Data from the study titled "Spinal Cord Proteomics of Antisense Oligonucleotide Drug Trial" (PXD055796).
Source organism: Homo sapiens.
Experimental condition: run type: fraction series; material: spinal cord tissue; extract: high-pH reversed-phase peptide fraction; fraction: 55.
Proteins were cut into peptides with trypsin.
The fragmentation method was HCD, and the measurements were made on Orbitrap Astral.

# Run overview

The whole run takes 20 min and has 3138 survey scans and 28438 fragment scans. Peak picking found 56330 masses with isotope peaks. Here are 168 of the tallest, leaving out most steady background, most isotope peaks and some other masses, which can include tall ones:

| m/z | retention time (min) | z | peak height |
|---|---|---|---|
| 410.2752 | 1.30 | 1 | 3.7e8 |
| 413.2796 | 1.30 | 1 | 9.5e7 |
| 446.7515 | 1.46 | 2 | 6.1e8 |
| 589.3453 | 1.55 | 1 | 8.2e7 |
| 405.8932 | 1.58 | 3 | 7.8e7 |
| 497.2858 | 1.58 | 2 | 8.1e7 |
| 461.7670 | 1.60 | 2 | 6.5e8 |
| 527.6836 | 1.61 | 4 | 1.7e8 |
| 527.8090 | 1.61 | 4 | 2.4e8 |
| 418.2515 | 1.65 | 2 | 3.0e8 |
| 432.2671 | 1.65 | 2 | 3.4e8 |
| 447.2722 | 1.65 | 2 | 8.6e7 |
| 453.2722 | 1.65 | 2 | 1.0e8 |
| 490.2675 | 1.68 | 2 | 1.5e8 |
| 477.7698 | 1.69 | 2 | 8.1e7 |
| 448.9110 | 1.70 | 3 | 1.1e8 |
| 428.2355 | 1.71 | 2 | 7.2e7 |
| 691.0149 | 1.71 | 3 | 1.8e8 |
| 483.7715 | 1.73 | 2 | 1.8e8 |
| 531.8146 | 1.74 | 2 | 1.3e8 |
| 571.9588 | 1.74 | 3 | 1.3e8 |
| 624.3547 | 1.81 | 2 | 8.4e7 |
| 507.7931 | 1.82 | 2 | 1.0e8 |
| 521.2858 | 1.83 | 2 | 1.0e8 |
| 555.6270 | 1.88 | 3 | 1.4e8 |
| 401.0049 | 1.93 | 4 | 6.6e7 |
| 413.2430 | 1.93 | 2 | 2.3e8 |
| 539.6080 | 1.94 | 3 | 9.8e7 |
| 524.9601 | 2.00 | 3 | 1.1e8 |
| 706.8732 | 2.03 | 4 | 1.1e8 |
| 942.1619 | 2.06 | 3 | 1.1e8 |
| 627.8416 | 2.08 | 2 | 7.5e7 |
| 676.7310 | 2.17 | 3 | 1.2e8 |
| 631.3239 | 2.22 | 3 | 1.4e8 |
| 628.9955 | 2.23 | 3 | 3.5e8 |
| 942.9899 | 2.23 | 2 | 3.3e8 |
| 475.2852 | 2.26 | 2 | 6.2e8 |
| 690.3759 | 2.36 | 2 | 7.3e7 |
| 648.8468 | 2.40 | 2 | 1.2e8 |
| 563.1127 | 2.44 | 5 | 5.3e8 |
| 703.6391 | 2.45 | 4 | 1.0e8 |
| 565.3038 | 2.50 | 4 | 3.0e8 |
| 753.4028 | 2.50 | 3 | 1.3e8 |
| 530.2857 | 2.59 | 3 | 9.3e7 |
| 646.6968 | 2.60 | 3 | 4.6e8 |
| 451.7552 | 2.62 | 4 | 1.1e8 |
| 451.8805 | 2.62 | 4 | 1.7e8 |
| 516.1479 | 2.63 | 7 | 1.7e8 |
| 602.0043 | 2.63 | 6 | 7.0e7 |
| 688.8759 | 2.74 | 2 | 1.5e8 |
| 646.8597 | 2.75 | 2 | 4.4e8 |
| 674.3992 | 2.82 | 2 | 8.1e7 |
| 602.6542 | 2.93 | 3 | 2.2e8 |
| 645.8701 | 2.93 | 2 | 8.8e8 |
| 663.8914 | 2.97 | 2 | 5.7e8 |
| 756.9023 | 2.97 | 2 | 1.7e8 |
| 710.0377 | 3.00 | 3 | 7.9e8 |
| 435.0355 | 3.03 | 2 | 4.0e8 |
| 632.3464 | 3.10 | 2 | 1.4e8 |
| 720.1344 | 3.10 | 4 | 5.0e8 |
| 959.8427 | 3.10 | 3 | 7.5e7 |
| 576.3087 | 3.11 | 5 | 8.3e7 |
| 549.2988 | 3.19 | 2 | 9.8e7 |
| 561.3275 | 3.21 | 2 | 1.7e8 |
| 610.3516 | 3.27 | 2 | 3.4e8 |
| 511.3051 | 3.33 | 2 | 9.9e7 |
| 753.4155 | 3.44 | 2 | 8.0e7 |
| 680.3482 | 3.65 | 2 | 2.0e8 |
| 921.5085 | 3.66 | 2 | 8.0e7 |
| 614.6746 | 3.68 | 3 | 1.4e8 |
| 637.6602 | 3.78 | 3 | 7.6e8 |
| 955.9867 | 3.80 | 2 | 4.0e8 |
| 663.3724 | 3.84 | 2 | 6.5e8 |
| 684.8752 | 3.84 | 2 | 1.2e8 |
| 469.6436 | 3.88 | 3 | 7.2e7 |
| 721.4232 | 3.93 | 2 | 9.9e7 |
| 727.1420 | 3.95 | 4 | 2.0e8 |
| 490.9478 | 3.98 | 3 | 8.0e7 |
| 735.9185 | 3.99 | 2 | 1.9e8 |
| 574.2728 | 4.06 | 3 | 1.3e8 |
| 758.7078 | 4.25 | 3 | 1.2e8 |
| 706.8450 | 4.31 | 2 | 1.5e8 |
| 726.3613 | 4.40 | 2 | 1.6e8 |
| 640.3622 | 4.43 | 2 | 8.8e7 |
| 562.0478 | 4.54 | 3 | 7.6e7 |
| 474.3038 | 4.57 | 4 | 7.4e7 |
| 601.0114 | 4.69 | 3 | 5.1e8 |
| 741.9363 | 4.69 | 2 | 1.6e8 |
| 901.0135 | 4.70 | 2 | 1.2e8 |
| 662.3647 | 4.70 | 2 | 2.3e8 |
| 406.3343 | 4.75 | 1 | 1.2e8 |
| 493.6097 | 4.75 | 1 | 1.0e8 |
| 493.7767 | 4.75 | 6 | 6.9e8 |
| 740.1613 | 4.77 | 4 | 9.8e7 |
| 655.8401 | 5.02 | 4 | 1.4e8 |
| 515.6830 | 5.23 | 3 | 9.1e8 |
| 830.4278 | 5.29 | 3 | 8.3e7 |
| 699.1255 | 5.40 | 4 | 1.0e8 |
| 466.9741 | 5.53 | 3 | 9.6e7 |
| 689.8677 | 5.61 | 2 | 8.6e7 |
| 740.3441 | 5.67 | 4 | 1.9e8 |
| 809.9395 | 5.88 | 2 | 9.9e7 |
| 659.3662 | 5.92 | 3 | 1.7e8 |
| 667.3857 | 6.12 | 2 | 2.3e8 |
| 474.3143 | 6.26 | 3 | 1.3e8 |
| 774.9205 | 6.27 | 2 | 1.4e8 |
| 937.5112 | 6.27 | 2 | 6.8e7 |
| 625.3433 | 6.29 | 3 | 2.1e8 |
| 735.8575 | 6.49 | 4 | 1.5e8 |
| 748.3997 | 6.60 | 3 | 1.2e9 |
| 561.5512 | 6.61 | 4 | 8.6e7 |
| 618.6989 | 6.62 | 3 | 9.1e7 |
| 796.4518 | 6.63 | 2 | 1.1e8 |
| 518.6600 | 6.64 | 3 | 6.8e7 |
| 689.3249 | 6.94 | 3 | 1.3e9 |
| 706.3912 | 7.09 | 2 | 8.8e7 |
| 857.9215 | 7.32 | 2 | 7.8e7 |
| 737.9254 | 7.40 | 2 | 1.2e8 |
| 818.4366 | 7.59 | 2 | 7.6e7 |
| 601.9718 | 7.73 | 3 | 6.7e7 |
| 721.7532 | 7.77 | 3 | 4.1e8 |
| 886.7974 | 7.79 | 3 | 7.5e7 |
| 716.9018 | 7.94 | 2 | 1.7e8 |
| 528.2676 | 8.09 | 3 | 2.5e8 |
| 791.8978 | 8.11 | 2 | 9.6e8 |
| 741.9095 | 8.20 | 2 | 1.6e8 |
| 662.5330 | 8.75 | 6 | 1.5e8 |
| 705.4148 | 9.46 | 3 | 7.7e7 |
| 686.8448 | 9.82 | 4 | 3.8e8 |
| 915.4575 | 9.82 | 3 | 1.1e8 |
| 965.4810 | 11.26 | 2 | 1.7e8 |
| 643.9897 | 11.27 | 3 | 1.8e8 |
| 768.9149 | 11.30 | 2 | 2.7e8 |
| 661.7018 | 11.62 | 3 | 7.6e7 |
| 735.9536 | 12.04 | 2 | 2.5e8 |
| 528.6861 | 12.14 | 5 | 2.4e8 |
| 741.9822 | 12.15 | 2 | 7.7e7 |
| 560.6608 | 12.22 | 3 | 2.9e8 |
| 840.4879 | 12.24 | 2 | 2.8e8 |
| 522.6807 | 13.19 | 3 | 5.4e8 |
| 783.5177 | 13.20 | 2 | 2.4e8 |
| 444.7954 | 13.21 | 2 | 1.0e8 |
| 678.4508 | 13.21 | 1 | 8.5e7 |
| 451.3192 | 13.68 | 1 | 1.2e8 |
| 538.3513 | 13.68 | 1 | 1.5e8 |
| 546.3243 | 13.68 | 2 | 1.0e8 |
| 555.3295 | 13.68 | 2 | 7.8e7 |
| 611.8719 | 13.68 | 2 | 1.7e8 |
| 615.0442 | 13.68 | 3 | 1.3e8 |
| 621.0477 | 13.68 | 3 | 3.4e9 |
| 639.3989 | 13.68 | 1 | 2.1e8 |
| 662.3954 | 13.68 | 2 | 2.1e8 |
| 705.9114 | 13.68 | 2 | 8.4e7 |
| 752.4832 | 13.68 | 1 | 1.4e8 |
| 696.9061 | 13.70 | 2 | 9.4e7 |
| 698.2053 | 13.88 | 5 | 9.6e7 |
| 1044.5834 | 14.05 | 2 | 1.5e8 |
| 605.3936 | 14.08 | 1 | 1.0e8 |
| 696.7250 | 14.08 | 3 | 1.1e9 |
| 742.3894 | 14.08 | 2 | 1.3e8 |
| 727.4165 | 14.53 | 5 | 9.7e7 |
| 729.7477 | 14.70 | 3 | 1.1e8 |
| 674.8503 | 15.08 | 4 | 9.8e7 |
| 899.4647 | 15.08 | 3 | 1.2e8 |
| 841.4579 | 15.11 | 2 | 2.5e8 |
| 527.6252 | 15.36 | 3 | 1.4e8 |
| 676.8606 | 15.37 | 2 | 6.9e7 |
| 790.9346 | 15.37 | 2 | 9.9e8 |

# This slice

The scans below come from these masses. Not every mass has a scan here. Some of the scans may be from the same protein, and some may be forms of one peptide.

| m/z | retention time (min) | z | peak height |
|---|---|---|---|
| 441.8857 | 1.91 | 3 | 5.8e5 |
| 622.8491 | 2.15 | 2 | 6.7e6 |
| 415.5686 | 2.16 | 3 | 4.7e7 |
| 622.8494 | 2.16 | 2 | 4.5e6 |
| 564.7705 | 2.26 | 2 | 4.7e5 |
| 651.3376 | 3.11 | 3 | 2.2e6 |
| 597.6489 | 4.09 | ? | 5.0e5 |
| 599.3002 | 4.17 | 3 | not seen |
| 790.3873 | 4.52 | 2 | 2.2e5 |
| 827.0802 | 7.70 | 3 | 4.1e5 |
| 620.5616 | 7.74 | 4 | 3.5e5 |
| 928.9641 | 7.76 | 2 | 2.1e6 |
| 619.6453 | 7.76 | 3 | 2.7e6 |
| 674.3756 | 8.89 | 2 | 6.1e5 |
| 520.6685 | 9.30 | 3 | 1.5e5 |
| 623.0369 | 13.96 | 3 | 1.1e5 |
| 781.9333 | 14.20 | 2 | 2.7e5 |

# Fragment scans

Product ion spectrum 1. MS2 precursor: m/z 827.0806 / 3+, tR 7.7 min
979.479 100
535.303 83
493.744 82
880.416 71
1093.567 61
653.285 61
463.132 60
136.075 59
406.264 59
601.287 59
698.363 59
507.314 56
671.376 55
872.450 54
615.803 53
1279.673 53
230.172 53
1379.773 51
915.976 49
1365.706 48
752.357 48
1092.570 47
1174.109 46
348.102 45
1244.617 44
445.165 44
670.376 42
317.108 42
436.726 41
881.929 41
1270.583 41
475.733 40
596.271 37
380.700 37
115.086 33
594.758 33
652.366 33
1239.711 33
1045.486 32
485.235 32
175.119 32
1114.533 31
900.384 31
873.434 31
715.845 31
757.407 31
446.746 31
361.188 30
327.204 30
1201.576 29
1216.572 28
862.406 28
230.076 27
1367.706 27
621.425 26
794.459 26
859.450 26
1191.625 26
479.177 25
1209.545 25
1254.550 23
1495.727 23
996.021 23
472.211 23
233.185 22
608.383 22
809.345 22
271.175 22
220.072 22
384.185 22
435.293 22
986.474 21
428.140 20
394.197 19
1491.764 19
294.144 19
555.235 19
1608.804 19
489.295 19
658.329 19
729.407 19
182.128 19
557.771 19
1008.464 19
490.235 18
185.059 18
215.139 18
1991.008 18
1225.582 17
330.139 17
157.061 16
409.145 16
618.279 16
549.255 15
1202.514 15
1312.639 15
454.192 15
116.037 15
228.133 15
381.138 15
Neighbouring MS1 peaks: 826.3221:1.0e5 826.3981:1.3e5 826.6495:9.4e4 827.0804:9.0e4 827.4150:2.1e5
Peptide: [TMTpro]-TTYSDNQSSVLVQVYEGER
Conf.: 99%
Protein: Heat shock-related 70 kDa protein 2 (HSPA2, P54652)
Ions assigned: {"136.075": "imm(Y)", "175.119": "y1", "317.108": "int SDN", "327.204": "int VQV", "330.139": "int NQS", "361.188": "y3", "406.264": "b1", "445.165": "int SDNQ", "472.211": "y4-H2O", "479.177": "int YEGE", "489.295": "b2-H2O", "490.235": "y4", "507.314": "b2", "652.366": "b3-H2O", "653.285": "y5", "670.376": "b3", "729.407": "a4", "752.357": "y6", "757.407": "b4", "862.406": "y7-H2O", "880.416": "y7", "979.479": "y8", "986.474": "b6", "1092.570": "y9", "1093.567": "y9 M+1", "1114.533": "b7", "1191.625": "y10", "1201.576": "b8", "1270.583": "b9-H2O", "1365.706": "y12"}

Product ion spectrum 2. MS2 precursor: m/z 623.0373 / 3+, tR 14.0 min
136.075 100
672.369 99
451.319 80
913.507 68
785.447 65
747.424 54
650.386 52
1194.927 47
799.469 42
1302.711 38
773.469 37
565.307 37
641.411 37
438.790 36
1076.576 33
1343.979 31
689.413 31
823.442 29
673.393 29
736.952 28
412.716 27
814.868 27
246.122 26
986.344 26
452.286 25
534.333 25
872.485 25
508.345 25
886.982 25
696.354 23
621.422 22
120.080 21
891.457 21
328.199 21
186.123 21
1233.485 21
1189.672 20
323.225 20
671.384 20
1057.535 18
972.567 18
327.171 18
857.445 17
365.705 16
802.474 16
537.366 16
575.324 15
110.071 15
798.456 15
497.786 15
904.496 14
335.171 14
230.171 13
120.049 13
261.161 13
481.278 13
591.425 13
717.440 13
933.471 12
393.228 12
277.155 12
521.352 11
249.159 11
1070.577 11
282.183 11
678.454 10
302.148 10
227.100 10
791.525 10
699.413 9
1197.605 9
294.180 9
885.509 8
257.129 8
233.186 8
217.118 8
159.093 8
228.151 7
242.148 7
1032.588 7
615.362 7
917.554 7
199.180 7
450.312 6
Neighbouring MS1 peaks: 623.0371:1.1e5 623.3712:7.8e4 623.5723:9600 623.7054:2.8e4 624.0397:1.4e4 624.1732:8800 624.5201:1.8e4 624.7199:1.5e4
Peptide: [TMTpro]-FYGLQYILNK[TMTpro]
Conf.: 99%
Protein: Nicotinamide phosphoribosyltransferase (NAMPT, P43490)
Ions assigned: {"120.080": "imm(F)", "136.075": "imm(Y)", "451.319": "y1", "452.286": "b1", "672.369": "b3", "678.454": "y3", "785.447": "b4", "791.525": "y4", "913.507": "b5", "1076.576": "b6", "1189.672": "b7"}

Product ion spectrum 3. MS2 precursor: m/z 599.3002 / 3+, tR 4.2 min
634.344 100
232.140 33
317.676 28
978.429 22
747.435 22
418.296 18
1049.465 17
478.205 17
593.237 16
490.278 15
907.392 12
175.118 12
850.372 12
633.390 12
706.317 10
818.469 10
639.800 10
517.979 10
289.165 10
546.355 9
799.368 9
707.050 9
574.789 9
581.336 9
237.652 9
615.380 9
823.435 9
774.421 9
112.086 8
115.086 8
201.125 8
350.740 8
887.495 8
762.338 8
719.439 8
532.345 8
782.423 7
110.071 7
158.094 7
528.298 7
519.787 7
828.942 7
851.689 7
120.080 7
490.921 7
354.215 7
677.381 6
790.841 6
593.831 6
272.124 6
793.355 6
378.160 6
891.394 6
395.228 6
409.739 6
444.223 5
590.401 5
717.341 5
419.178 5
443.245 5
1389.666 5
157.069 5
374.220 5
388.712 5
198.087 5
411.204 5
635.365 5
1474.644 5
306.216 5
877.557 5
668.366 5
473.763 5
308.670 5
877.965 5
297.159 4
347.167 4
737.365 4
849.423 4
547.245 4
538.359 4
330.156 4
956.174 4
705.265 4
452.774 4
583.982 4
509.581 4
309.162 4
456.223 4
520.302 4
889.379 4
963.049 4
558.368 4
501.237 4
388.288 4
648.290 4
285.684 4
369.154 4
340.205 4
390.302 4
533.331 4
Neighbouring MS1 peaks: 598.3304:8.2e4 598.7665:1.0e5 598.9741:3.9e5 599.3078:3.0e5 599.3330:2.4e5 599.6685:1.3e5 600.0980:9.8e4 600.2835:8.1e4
Peptide: [TMTpro]-SQGGLAAGGSLDMN[Deamidated]GR
Conf.: 99%
Protein: Calcium/calmodulin-dependent protein kinase kinase 2 (CAMKK2, Q96RR4)
Ions assigned: {"112.086": "imm(R-NH3)", "158.094": "y1-NH3", "175.118": "y1", "232.140": "y2", "347.167": "y3", "478.205": "y4", "520.302": "b2", "593.237": "y5", "634.344": "b4", "706.317": "y6", "719.439": "a5", "747.435": "b5", "793.355": "y7", "818.469": "b6", "850.372": "y8", "889.379": "y9-H2O", "907.392": "y9", "978.429": "y10", "1049.465": "y11"}

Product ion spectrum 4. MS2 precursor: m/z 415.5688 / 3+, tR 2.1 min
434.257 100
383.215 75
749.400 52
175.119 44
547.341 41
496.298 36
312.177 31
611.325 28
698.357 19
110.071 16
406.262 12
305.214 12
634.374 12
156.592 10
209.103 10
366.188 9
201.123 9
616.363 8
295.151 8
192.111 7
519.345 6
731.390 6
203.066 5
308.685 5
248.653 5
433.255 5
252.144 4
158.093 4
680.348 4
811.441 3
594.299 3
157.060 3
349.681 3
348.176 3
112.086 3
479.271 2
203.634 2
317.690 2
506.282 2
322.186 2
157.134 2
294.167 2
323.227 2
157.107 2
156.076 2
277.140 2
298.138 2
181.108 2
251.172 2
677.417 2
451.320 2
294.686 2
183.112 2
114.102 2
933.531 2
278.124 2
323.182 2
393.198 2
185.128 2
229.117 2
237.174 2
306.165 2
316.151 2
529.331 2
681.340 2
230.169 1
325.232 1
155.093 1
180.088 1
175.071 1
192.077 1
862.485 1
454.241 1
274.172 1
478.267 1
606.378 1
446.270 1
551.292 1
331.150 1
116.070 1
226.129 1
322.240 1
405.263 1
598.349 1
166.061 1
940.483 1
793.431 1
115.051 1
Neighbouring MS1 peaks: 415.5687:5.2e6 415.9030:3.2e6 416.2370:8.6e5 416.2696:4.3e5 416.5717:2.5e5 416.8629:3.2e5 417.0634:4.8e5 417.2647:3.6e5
Peptide: [TMTpro]-ELSDIAHR
Conf.: 99%
Protein: Fructose-bisphosphate aldolase A (ALDOA, P04075)
Ions assigned: {"110.071": "imm(H)", "112.086": "imm(R-NH3)", "156.592": "y2^2+", "157.107": "y1-H2O", "157.134": "int IA-CO", "158.093": "y1-NH3", "175.071": "int SD-CO", "175.119": "y1", "181.108": "int AH-CO", "183.112": "int LS-H2O", "185.128": "int IA", "192.111": "y3^2+", "201.123": "int LS", "203.066": "int SD", "209.103": "int AH", "229.117": "int DI", "248.653": "y4^2+", "294.167": "y2-H2O", "295.151": "y2-NH3", "298.138": "int LSD-H2O", "305.214": "whole tag", "306.165": "y5^2+", "312.177": "y2", "316.151": "int LSD", "322.186": "int IAH", "349.681": "y6^2+", "366.188": "y3-NH3", "383.215": "y3", "406.262": "a1", "434.257": "b1", "479.271": "y4-NH3", "496.298": "y4", "519.345": "a2", "529.331": "b2-H2O", "547.341": "b2", "594.299": "y5-NH3", "606.378": "a3", "611.325": "y5", "616.363": "b3-H2O", "634.374": "b3", "680.348": "y6-H2O", "698.357": "y6", "731.390": "b4-H2O", "749.400": "b4", "793.431": "y7-H2O", "811.441": "y7", "862.485": "b5"}

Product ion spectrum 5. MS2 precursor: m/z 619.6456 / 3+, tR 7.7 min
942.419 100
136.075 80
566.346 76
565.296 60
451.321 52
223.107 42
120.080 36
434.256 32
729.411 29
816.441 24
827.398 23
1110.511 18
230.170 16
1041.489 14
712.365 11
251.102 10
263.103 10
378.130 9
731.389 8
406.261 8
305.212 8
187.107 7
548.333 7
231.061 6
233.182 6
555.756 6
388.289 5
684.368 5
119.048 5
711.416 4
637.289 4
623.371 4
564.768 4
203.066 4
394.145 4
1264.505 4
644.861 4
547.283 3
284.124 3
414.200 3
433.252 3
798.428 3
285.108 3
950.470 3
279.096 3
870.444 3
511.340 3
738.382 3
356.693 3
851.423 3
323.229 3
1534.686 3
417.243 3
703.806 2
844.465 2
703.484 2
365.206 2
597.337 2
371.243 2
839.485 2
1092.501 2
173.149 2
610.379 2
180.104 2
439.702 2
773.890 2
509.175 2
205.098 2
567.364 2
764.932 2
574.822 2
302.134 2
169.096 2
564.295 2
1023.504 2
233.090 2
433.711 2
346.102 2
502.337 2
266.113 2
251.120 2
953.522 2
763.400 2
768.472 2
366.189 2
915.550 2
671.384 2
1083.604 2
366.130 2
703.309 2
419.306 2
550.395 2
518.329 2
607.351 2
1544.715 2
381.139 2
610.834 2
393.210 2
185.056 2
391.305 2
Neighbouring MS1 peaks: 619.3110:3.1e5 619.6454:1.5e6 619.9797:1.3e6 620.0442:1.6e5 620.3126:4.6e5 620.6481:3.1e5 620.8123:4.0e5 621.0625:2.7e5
Peptide: [TMTpro]-EMFDDVSYDK[TMTpro]
Conf.: 99%
Protein: Endoplasmic reticulum aminopeptidase 1 (ERAP1, Q9NZ08)
Ions assigned: {"120.080": "imm(F)", "136.075": "imm(Y)", "169.096": "int VS-H2O", "187.107": "int VS", "203.066": "int DD-CO", "223.107": "int SY-CO", "231.061": "int DD", "233.090": "int SY-H2O", "251.102": "int SY", "263.103": "int FD", "279.096": "int YD", "284.124": "int DVS-H2O", "302.134": "int DVS", "305.212": "whole tag", "356.693": "y3-NH3^2+", "365.206": "y3^2+", "366.130": "int SYD", "378.130": "int FDD", "394.145": "int MFD", "406.261": "a1", "434.256": "b1", "451.321": "y1", "547.283": "b2-H2O", "548.333": "y2-H2O", "564.768": "y7-NH3^2+", "565.296": "b2", "566.346": "y2", "684.368": "a3", "712.365": "b3", "729.411": "y3", "798.428": "y4-H2O", "816.441": "y4", "827.398": "b4", "942.419": "b5", "1041.489": "b6", "1110.511": "b7-H2O"}

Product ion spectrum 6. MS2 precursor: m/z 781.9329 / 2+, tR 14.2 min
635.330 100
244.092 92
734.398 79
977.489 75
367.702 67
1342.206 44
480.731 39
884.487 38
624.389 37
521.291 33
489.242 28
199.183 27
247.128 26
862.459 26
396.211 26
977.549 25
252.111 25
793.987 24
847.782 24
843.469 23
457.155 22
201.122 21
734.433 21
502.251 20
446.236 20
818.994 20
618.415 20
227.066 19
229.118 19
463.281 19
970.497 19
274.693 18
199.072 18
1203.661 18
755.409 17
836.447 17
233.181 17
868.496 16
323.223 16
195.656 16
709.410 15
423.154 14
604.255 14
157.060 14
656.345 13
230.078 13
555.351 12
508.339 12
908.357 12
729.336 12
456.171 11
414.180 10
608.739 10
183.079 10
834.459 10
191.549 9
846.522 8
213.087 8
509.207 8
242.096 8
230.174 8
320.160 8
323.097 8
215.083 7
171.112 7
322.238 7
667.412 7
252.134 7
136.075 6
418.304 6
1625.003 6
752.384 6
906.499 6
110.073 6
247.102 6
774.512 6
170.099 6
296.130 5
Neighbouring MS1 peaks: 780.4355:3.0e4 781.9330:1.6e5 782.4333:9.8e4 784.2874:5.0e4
Peptide: [TMTpro]-SENVQDLLLLD
Conf.: 99%
Protein: Heat shock-related 70 kDa protein 2 (HSPA2, P54652) (or a close relative)
Ions assigned: {"229.118": "y2-H2O", "247.128": "y2", "521.291": "b2", "635.330": "b3", "734.398": "b4", "834.459": "a5", "862.459": "b5", "977.489": "b6", "1203.661": "b8"}

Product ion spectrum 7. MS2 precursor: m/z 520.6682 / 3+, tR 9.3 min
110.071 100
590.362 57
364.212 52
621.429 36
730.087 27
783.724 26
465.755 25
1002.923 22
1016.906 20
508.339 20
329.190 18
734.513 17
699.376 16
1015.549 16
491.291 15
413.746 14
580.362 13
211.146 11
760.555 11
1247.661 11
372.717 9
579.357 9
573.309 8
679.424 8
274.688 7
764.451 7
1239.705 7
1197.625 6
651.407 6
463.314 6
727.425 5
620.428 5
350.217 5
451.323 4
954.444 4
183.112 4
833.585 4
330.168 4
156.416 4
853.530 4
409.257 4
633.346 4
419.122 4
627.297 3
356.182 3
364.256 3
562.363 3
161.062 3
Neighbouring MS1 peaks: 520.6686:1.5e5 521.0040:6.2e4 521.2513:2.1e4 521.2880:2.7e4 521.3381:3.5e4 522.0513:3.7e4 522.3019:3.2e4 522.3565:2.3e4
Peptide: [TMTpro]-WVHVLIGK[TMTpro]
Conf.: 99%
Protein: N-acylethanolamine-hydrolyzing acid amidase (NAAA, Q02083)
Ions assigned: {"110.071": "imm(H)", "350.217": "int HVL", "364.212": "b3^2+", "413.746": "b4^2+", "451.323": "y1", "491.291": "b1", "508.339": "y2", "562.363": "a2", "590.362": "b2", "621.429": "y3", "727.425": "b3", "734.513": "y4", "833.585": "y5"}

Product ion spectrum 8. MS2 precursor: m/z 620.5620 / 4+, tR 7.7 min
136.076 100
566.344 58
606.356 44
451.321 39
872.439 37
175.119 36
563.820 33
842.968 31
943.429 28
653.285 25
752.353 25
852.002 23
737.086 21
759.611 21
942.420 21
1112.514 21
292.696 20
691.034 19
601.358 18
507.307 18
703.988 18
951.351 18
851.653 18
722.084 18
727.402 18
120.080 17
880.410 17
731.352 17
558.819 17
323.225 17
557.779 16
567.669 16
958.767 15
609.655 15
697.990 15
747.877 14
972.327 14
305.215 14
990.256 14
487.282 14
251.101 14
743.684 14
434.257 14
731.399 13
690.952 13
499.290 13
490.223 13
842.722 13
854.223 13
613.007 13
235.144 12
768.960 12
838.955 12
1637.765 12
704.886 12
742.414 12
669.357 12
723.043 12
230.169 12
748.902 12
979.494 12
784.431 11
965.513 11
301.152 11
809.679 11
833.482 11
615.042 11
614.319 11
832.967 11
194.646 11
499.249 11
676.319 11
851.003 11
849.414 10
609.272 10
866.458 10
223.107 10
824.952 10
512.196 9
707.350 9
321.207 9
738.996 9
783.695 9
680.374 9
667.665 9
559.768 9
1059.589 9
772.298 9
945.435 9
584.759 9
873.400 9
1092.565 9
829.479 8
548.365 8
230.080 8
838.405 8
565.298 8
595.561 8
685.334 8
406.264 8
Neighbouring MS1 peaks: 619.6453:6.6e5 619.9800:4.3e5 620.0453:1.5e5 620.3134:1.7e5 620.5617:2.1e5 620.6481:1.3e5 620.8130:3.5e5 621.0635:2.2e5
Same neutral mass as scan 1, in a different charge state and at about the same time. Shared peaks include that scan's b2, y1, y4, y5, y6, y7, y8 and y9.
Peptide: [TMTpro]-TTYSDNQSSVLVQVYEGER
Conf.: 99%
Protein: Heat shock-related 70 kDa protein 2 (HSPA2, P54652)
Ions assigned: {"136.076": "imm(Y)", "175.119": "y1", "305.215": "whole tag", "406.264": "b1", "490.223": "y4", "507.307": "b2", "653.285": "y5", "752.353": "y6", "872.439": "b5", "880.410": "y7", "979.494": "y8", "1092.565": "y9"}

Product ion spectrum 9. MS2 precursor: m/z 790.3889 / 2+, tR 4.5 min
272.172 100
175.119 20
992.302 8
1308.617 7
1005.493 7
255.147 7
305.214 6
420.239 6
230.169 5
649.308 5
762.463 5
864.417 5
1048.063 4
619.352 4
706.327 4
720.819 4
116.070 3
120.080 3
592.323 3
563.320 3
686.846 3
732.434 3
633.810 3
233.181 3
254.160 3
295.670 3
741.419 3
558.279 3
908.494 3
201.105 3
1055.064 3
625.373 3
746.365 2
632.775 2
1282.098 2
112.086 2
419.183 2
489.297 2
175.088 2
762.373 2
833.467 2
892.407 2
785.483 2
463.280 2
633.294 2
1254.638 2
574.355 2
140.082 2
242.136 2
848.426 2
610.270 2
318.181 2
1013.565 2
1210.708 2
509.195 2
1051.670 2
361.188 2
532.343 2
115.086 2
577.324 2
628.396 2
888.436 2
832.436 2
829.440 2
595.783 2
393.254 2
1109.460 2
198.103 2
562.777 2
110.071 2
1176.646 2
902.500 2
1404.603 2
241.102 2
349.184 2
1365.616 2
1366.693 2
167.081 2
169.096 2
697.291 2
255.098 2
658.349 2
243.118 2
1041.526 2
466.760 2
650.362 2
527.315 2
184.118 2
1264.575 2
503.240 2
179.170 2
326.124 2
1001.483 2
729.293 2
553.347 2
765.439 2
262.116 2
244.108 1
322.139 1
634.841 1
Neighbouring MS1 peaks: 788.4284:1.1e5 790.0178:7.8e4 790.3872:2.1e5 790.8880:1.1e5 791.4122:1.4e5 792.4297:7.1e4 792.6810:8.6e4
Peptide: [TMTpro]-DNDGWLTSDPR
Conf.: 99%
Protein: Fibrinogen beta chain (FGB, P02675)
Ions assigned: {"112.086": "imm(R-NH3)", "175.119": "y1", "244.108": "int GW", "254.160": "y2-H2O", "255.147": "y2-NH3", "272.172": "y2", "305.214": "whole tag", "420.239": "b1", "649.308": "b3", "706.327": "b4", "864.417": "a5", "892.407": "b5", "1005.493": "b6", "1308.617": "b9"}

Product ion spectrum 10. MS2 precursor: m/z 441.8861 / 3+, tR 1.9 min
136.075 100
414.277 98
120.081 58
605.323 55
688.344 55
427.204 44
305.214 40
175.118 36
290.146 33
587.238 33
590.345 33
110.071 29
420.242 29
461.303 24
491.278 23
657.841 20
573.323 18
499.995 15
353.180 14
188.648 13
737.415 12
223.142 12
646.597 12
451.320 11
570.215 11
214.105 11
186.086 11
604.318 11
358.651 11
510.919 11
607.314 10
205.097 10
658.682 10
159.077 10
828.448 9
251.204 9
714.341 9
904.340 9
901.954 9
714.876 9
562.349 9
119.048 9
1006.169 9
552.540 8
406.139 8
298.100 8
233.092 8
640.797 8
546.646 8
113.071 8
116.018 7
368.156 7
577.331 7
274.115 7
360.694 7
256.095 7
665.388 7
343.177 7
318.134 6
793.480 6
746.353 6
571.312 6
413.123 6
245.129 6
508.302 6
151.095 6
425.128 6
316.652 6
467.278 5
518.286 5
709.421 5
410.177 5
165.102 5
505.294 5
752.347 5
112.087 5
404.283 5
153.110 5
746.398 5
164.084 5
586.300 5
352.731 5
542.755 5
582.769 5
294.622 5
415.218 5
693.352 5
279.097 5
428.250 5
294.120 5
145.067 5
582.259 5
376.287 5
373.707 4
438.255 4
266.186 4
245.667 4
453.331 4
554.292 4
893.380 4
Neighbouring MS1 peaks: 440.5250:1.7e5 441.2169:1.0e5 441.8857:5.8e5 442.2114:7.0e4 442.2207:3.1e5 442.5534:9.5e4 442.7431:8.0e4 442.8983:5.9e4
Peptide: [TMTpro]-VGEFC[Carbamidomethyl]HN[Deamidated]R
Conf.: 99%
Protein: Ubiquitin-like modifier-activating enzyme 1 (UBA1, P22314)
Ions assigned: {"110.071": "imm(H)", "112.087": "imm(R-NH3)", "120.081": "imm(F)", "175.118": "y1", "214.105": "y3^2+", "290.146": "y2", "294.120": "y4^2+", "305.214": "whole tag", "376.287": "a1", "404.283": "b1", "410.177": "y3-NH3", "413.123": "int C[Carbamidomethyl]HN[Deamidated]", "427.204": "y3", "461.303": "b2", "562.349": "a3", "587.238": "y4", "590.345": "b3", "709.421": "a4", "737.415": "b4"}

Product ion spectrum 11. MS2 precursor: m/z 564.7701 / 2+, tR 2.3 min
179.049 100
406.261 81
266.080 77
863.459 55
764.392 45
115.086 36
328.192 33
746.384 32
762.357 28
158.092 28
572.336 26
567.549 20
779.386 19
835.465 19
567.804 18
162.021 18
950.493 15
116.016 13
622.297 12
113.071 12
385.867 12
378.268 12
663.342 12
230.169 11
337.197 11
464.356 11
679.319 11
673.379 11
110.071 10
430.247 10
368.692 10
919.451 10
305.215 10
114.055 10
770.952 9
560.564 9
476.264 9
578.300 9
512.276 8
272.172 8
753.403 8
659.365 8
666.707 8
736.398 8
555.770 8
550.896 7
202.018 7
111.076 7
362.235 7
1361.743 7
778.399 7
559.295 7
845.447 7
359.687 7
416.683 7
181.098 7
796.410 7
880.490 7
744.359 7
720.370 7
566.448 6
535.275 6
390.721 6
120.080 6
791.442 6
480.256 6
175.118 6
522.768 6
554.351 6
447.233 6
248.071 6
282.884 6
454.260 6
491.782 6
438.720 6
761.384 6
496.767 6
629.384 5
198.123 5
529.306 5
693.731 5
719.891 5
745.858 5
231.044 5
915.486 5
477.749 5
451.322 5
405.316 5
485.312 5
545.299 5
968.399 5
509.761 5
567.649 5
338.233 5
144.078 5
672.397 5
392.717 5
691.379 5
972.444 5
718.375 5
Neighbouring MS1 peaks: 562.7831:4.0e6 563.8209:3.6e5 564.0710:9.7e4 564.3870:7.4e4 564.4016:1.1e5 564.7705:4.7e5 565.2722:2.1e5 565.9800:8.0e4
Peptide: [TMTpro]-TPC[Carbamidomethyl]TVSC[Carbamidomethyl]
Conf.: 95%
Protein: Fibrinogen beta chain (FGB, P02675)
Ions assigned: {"179.049": "y1", "248.071": "y2-H2O", "266.080": "y2", "305.215": "whole tag", "378.268": "a1", "406.261": "b1", "555.770": "precursor-H2O^2+", "663.342": "b3", "736.398": "a4", "746.384": "b4-H2O", "764.392": "b4", "835.465": "a5", "845.447": "b5-H2O", "863.459": "b5", "950.493": "b6"}

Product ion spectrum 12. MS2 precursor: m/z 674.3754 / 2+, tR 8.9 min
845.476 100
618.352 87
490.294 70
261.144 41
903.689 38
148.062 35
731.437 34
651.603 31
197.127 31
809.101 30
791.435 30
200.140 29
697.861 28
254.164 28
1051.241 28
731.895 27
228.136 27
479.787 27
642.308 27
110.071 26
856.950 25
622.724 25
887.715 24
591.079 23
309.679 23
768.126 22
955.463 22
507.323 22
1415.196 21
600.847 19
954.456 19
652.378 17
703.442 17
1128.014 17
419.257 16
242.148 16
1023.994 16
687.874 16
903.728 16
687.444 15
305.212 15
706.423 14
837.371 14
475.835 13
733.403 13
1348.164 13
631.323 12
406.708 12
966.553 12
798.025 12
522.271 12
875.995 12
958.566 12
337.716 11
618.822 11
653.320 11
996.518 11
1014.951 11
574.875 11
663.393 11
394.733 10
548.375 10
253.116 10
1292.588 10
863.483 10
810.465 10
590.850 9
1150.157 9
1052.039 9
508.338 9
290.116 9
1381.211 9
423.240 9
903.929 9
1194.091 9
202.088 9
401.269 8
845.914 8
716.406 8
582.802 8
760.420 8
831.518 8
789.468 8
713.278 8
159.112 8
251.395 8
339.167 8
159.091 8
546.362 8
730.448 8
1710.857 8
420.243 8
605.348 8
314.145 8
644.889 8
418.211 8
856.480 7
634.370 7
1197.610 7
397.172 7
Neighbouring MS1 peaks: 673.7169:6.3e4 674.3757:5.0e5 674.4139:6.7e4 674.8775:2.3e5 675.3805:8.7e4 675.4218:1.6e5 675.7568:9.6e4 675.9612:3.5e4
Peptide: [TMTpro]-NAQLNIELE
Conf.: 99%
Protein: Nicotinamide phosphoribosyltransferase (NAMPT, P43490)
Ions assigned: {"148.062": "y1", "261.144": "y2", "305.212": "whole tag", "419.257": "b1", "490.294": "b2", "618.352": "b3", "703.442": "a4", "731.437": "b4", "845.476": "b5", "958.566": "b6"}

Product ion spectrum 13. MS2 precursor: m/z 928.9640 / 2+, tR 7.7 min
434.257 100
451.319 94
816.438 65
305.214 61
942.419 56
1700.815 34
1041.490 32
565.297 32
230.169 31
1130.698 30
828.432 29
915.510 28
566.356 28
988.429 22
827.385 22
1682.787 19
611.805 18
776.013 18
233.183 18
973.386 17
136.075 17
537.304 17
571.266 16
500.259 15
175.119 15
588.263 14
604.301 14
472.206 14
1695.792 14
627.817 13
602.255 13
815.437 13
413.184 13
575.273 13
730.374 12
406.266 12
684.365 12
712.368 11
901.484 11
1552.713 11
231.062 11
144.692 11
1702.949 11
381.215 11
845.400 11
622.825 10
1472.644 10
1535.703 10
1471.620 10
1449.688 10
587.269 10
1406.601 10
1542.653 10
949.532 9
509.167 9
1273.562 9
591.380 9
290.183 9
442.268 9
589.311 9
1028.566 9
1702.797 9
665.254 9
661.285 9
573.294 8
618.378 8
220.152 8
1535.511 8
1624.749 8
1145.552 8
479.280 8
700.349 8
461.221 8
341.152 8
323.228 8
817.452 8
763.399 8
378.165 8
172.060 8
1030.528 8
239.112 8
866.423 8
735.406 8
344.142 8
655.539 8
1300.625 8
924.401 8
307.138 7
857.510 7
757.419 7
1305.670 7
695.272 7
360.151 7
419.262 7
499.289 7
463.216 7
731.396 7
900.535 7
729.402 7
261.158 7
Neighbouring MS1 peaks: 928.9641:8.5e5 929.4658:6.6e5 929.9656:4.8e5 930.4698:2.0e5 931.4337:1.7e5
The same neutral mass as scan 5, in a different charge state and at about the same time. Recurring here: that scan's b3, b4, b5, b6, y1, y2, y3 and y4.
Peptide: [TMTpro]-EMFDDVSYDK[TMTpro]
Conf.: 99%
Protein: Endoplasmic reticulum aminopeptidase 1 (ERAP1, Q9NZ08)
Ions assigned: {"136.075": "imm(Y)", "305.214": "whole tag", "406.266": "a1", "434.257": "b1", "451.319": "y1", "509.167": "int MFDD", "537.304": "a2", "565.297": "b2", "566.356": "y2", "573.294": "y7^2+", "684.365": "a3", "712.368": "b3", "729.402": "y3", "816.438": "y4", "827.385": "b4", "915.510": "y5", "924.401": "b5-H2O", "942.419": "b5", "1030.528": "y6", "1041.490": "b6", "1145.552": "y7", "1273.562": "b8-H2O", "1406.601": "b9"}

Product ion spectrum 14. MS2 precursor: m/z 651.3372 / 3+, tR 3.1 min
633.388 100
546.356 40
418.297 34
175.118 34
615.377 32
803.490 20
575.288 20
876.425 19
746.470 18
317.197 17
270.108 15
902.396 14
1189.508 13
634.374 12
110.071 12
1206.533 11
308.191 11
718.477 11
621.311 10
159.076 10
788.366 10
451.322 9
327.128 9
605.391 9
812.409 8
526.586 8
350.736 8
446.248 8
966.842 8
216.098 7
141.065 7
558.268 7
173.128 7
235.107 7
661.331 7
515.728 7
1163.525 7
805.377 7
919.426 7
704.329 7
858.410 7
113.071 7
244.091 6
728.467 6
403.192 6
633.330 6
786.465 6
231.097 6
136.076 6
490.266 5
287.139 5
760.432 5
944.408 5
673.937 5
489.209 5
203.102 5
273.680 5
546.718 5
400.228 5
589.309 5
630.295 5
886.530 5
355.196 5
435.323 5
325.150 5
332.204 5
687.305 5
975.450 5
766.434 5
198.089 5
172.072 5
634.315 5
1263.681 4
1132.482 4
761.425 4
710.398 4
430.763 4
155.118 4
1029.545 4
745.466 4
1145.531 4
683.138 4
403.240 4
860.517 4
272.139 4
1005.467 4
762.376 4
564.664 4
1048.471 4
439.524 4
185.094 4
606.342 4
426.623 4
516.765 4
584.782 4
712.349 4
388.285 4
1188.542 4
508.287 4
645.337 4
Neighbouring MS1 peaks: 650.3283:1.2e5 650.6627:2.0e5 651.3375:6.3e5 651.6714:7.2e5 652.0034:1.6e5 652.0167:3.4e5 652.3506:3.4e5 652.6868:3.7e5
Peptide: [TMTpro]-LQSIGTENTEENR[Deamidated]R
Conf.: 80%
Other candidates: [TMTpro]-LQSIGTENTEENRR[Deamidated], 5%
Protein: Fructose-bisphosphate aldolase A (ALDOA, P04075)
Ions assigned, assuming the first: {"141.065": "int GT-H2O", "159.076": "int GT", "175.118": "y1", "203.102": "int TE-CO", "216.098": "int QS", "231.097": "int TE", "244.091": "int EN", "332.204": "y2", "403.192": "y6^2+", "418.297": "b1", "446.248": "y3", "515.728": "y8-H2O^2+", "546.356": "b2", "558.268": "y4-NH3", "575.288": "y4", "605.391": "a3", "615.377": "b3-H2O", "633.388": "b3", "645.337": "precursor-H2O^3+", "687.305": "y5-NH3", "704.329": "y5", "718.477": "a4", "728.467": "b4-H2O", "746.470": "b4", "786.465": "b5-NH3", "803.490": "b5", "805.377": "y6", "886.530": "b6-H2O", "902.396": "y7-NH3", "919.426": "y7", "1048.471": "y8", "1132.482": "y9-NH3", "1189.508": "y10-NH3", "1206.533": "y10"}

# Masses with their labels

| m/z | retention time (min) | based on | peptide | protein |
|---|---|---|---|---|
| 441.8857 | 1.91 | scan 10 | [TMTpro]-VGEFC[Carbamidomethyl]HN[Deamidated]R | UBA1 |
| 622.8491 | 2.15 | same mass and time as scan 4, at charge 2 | [TMTpro]-ELSDIAHR | ALDOA |
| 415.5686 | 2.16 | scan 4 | [TMTpro]-ELSDIAHR | ALDOA |
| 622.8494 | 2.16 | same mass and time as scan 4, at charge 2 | [TMTpro]-ELSDIAHR | ALDOA |
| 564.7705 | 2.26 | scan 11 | [TMTpro]-TPC[Carbamidomethyl]TVSC[Carbamidomethyl] | FGB |
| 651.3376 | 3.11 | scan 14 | [TMTpro]-LQSIGTENTEENR[Deamidated]R (site uncertain) | ALDOA |
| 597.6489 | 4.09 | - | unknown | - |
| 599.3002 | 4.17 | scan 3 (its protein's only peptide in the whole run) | [TMTpro]-SQGGLAAGGSLDMN[Deamidated]GR | CAMKK2 (rests on one peptide) |
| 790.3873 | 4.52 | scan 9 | [TMTpro]-DNDGWLTSDPR | FGB |
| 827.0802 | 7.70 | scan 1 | [TMTpro]-TTYSDNQSSVLVQVYEGER | HSPA2 |
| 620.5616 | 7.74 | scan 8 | [TMTpro]-TTYSDNQSSVLVQVYEGER | HSPA2 |
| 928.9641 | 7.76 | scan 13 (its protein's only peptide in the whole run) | [TMTpro]-EMFDDVSYDK[TMTpro] | ERAP1 (rests on one peptide) |
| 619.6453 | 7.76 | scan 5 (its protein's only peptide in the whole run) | [TMTpro]-EMFDDVSYDK[TMTpro] | ERAP1 (rests on one peptide) |
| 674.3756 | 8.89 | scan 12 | [TMTpro]-NAQLNIELE | NAMPT |
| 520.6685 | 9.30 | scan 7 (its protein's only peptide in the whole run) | [TMTpro]-WVHVLIGK[TMTpro] | NAAA (rests on one peptide) |
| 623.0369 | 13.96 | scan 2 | [TMTpro]-FYGLQYILNK[TMTpro] | NAMPT |
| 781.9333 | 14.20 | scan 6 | [TMTpro]-SENVQDLLLLD | HSPA2 (or a close relative) |

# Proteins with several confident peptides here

- Scans 1, 6 and 8: 2 peptides of Heat shock-related 70 kDa protein 2 (HSPA2, P54652). These scans cover residues 388-398 and 432-450 of its 639 residues. 1 of the peptides could also come from a close relative.
- Scans 2 and 12: 2 peptides of Nicotinamide phosphoribosyltransferase (NAMPT, P43490). These scans cover residues 59-68 and 479-487 of its 491 residues.
- Scans 4 and 14: 2 peptides of Fructose-bisphosphate aldolase A (ALDOA, P04075). These scans cover residues 15-22 and 44-57 of its 364 residues.
- Scans 9 and 11: 2 peptides of Fibrinogen beta chain (FGB, P02675). These scans cover residues 225-231 and 411-421 of its 491 residues.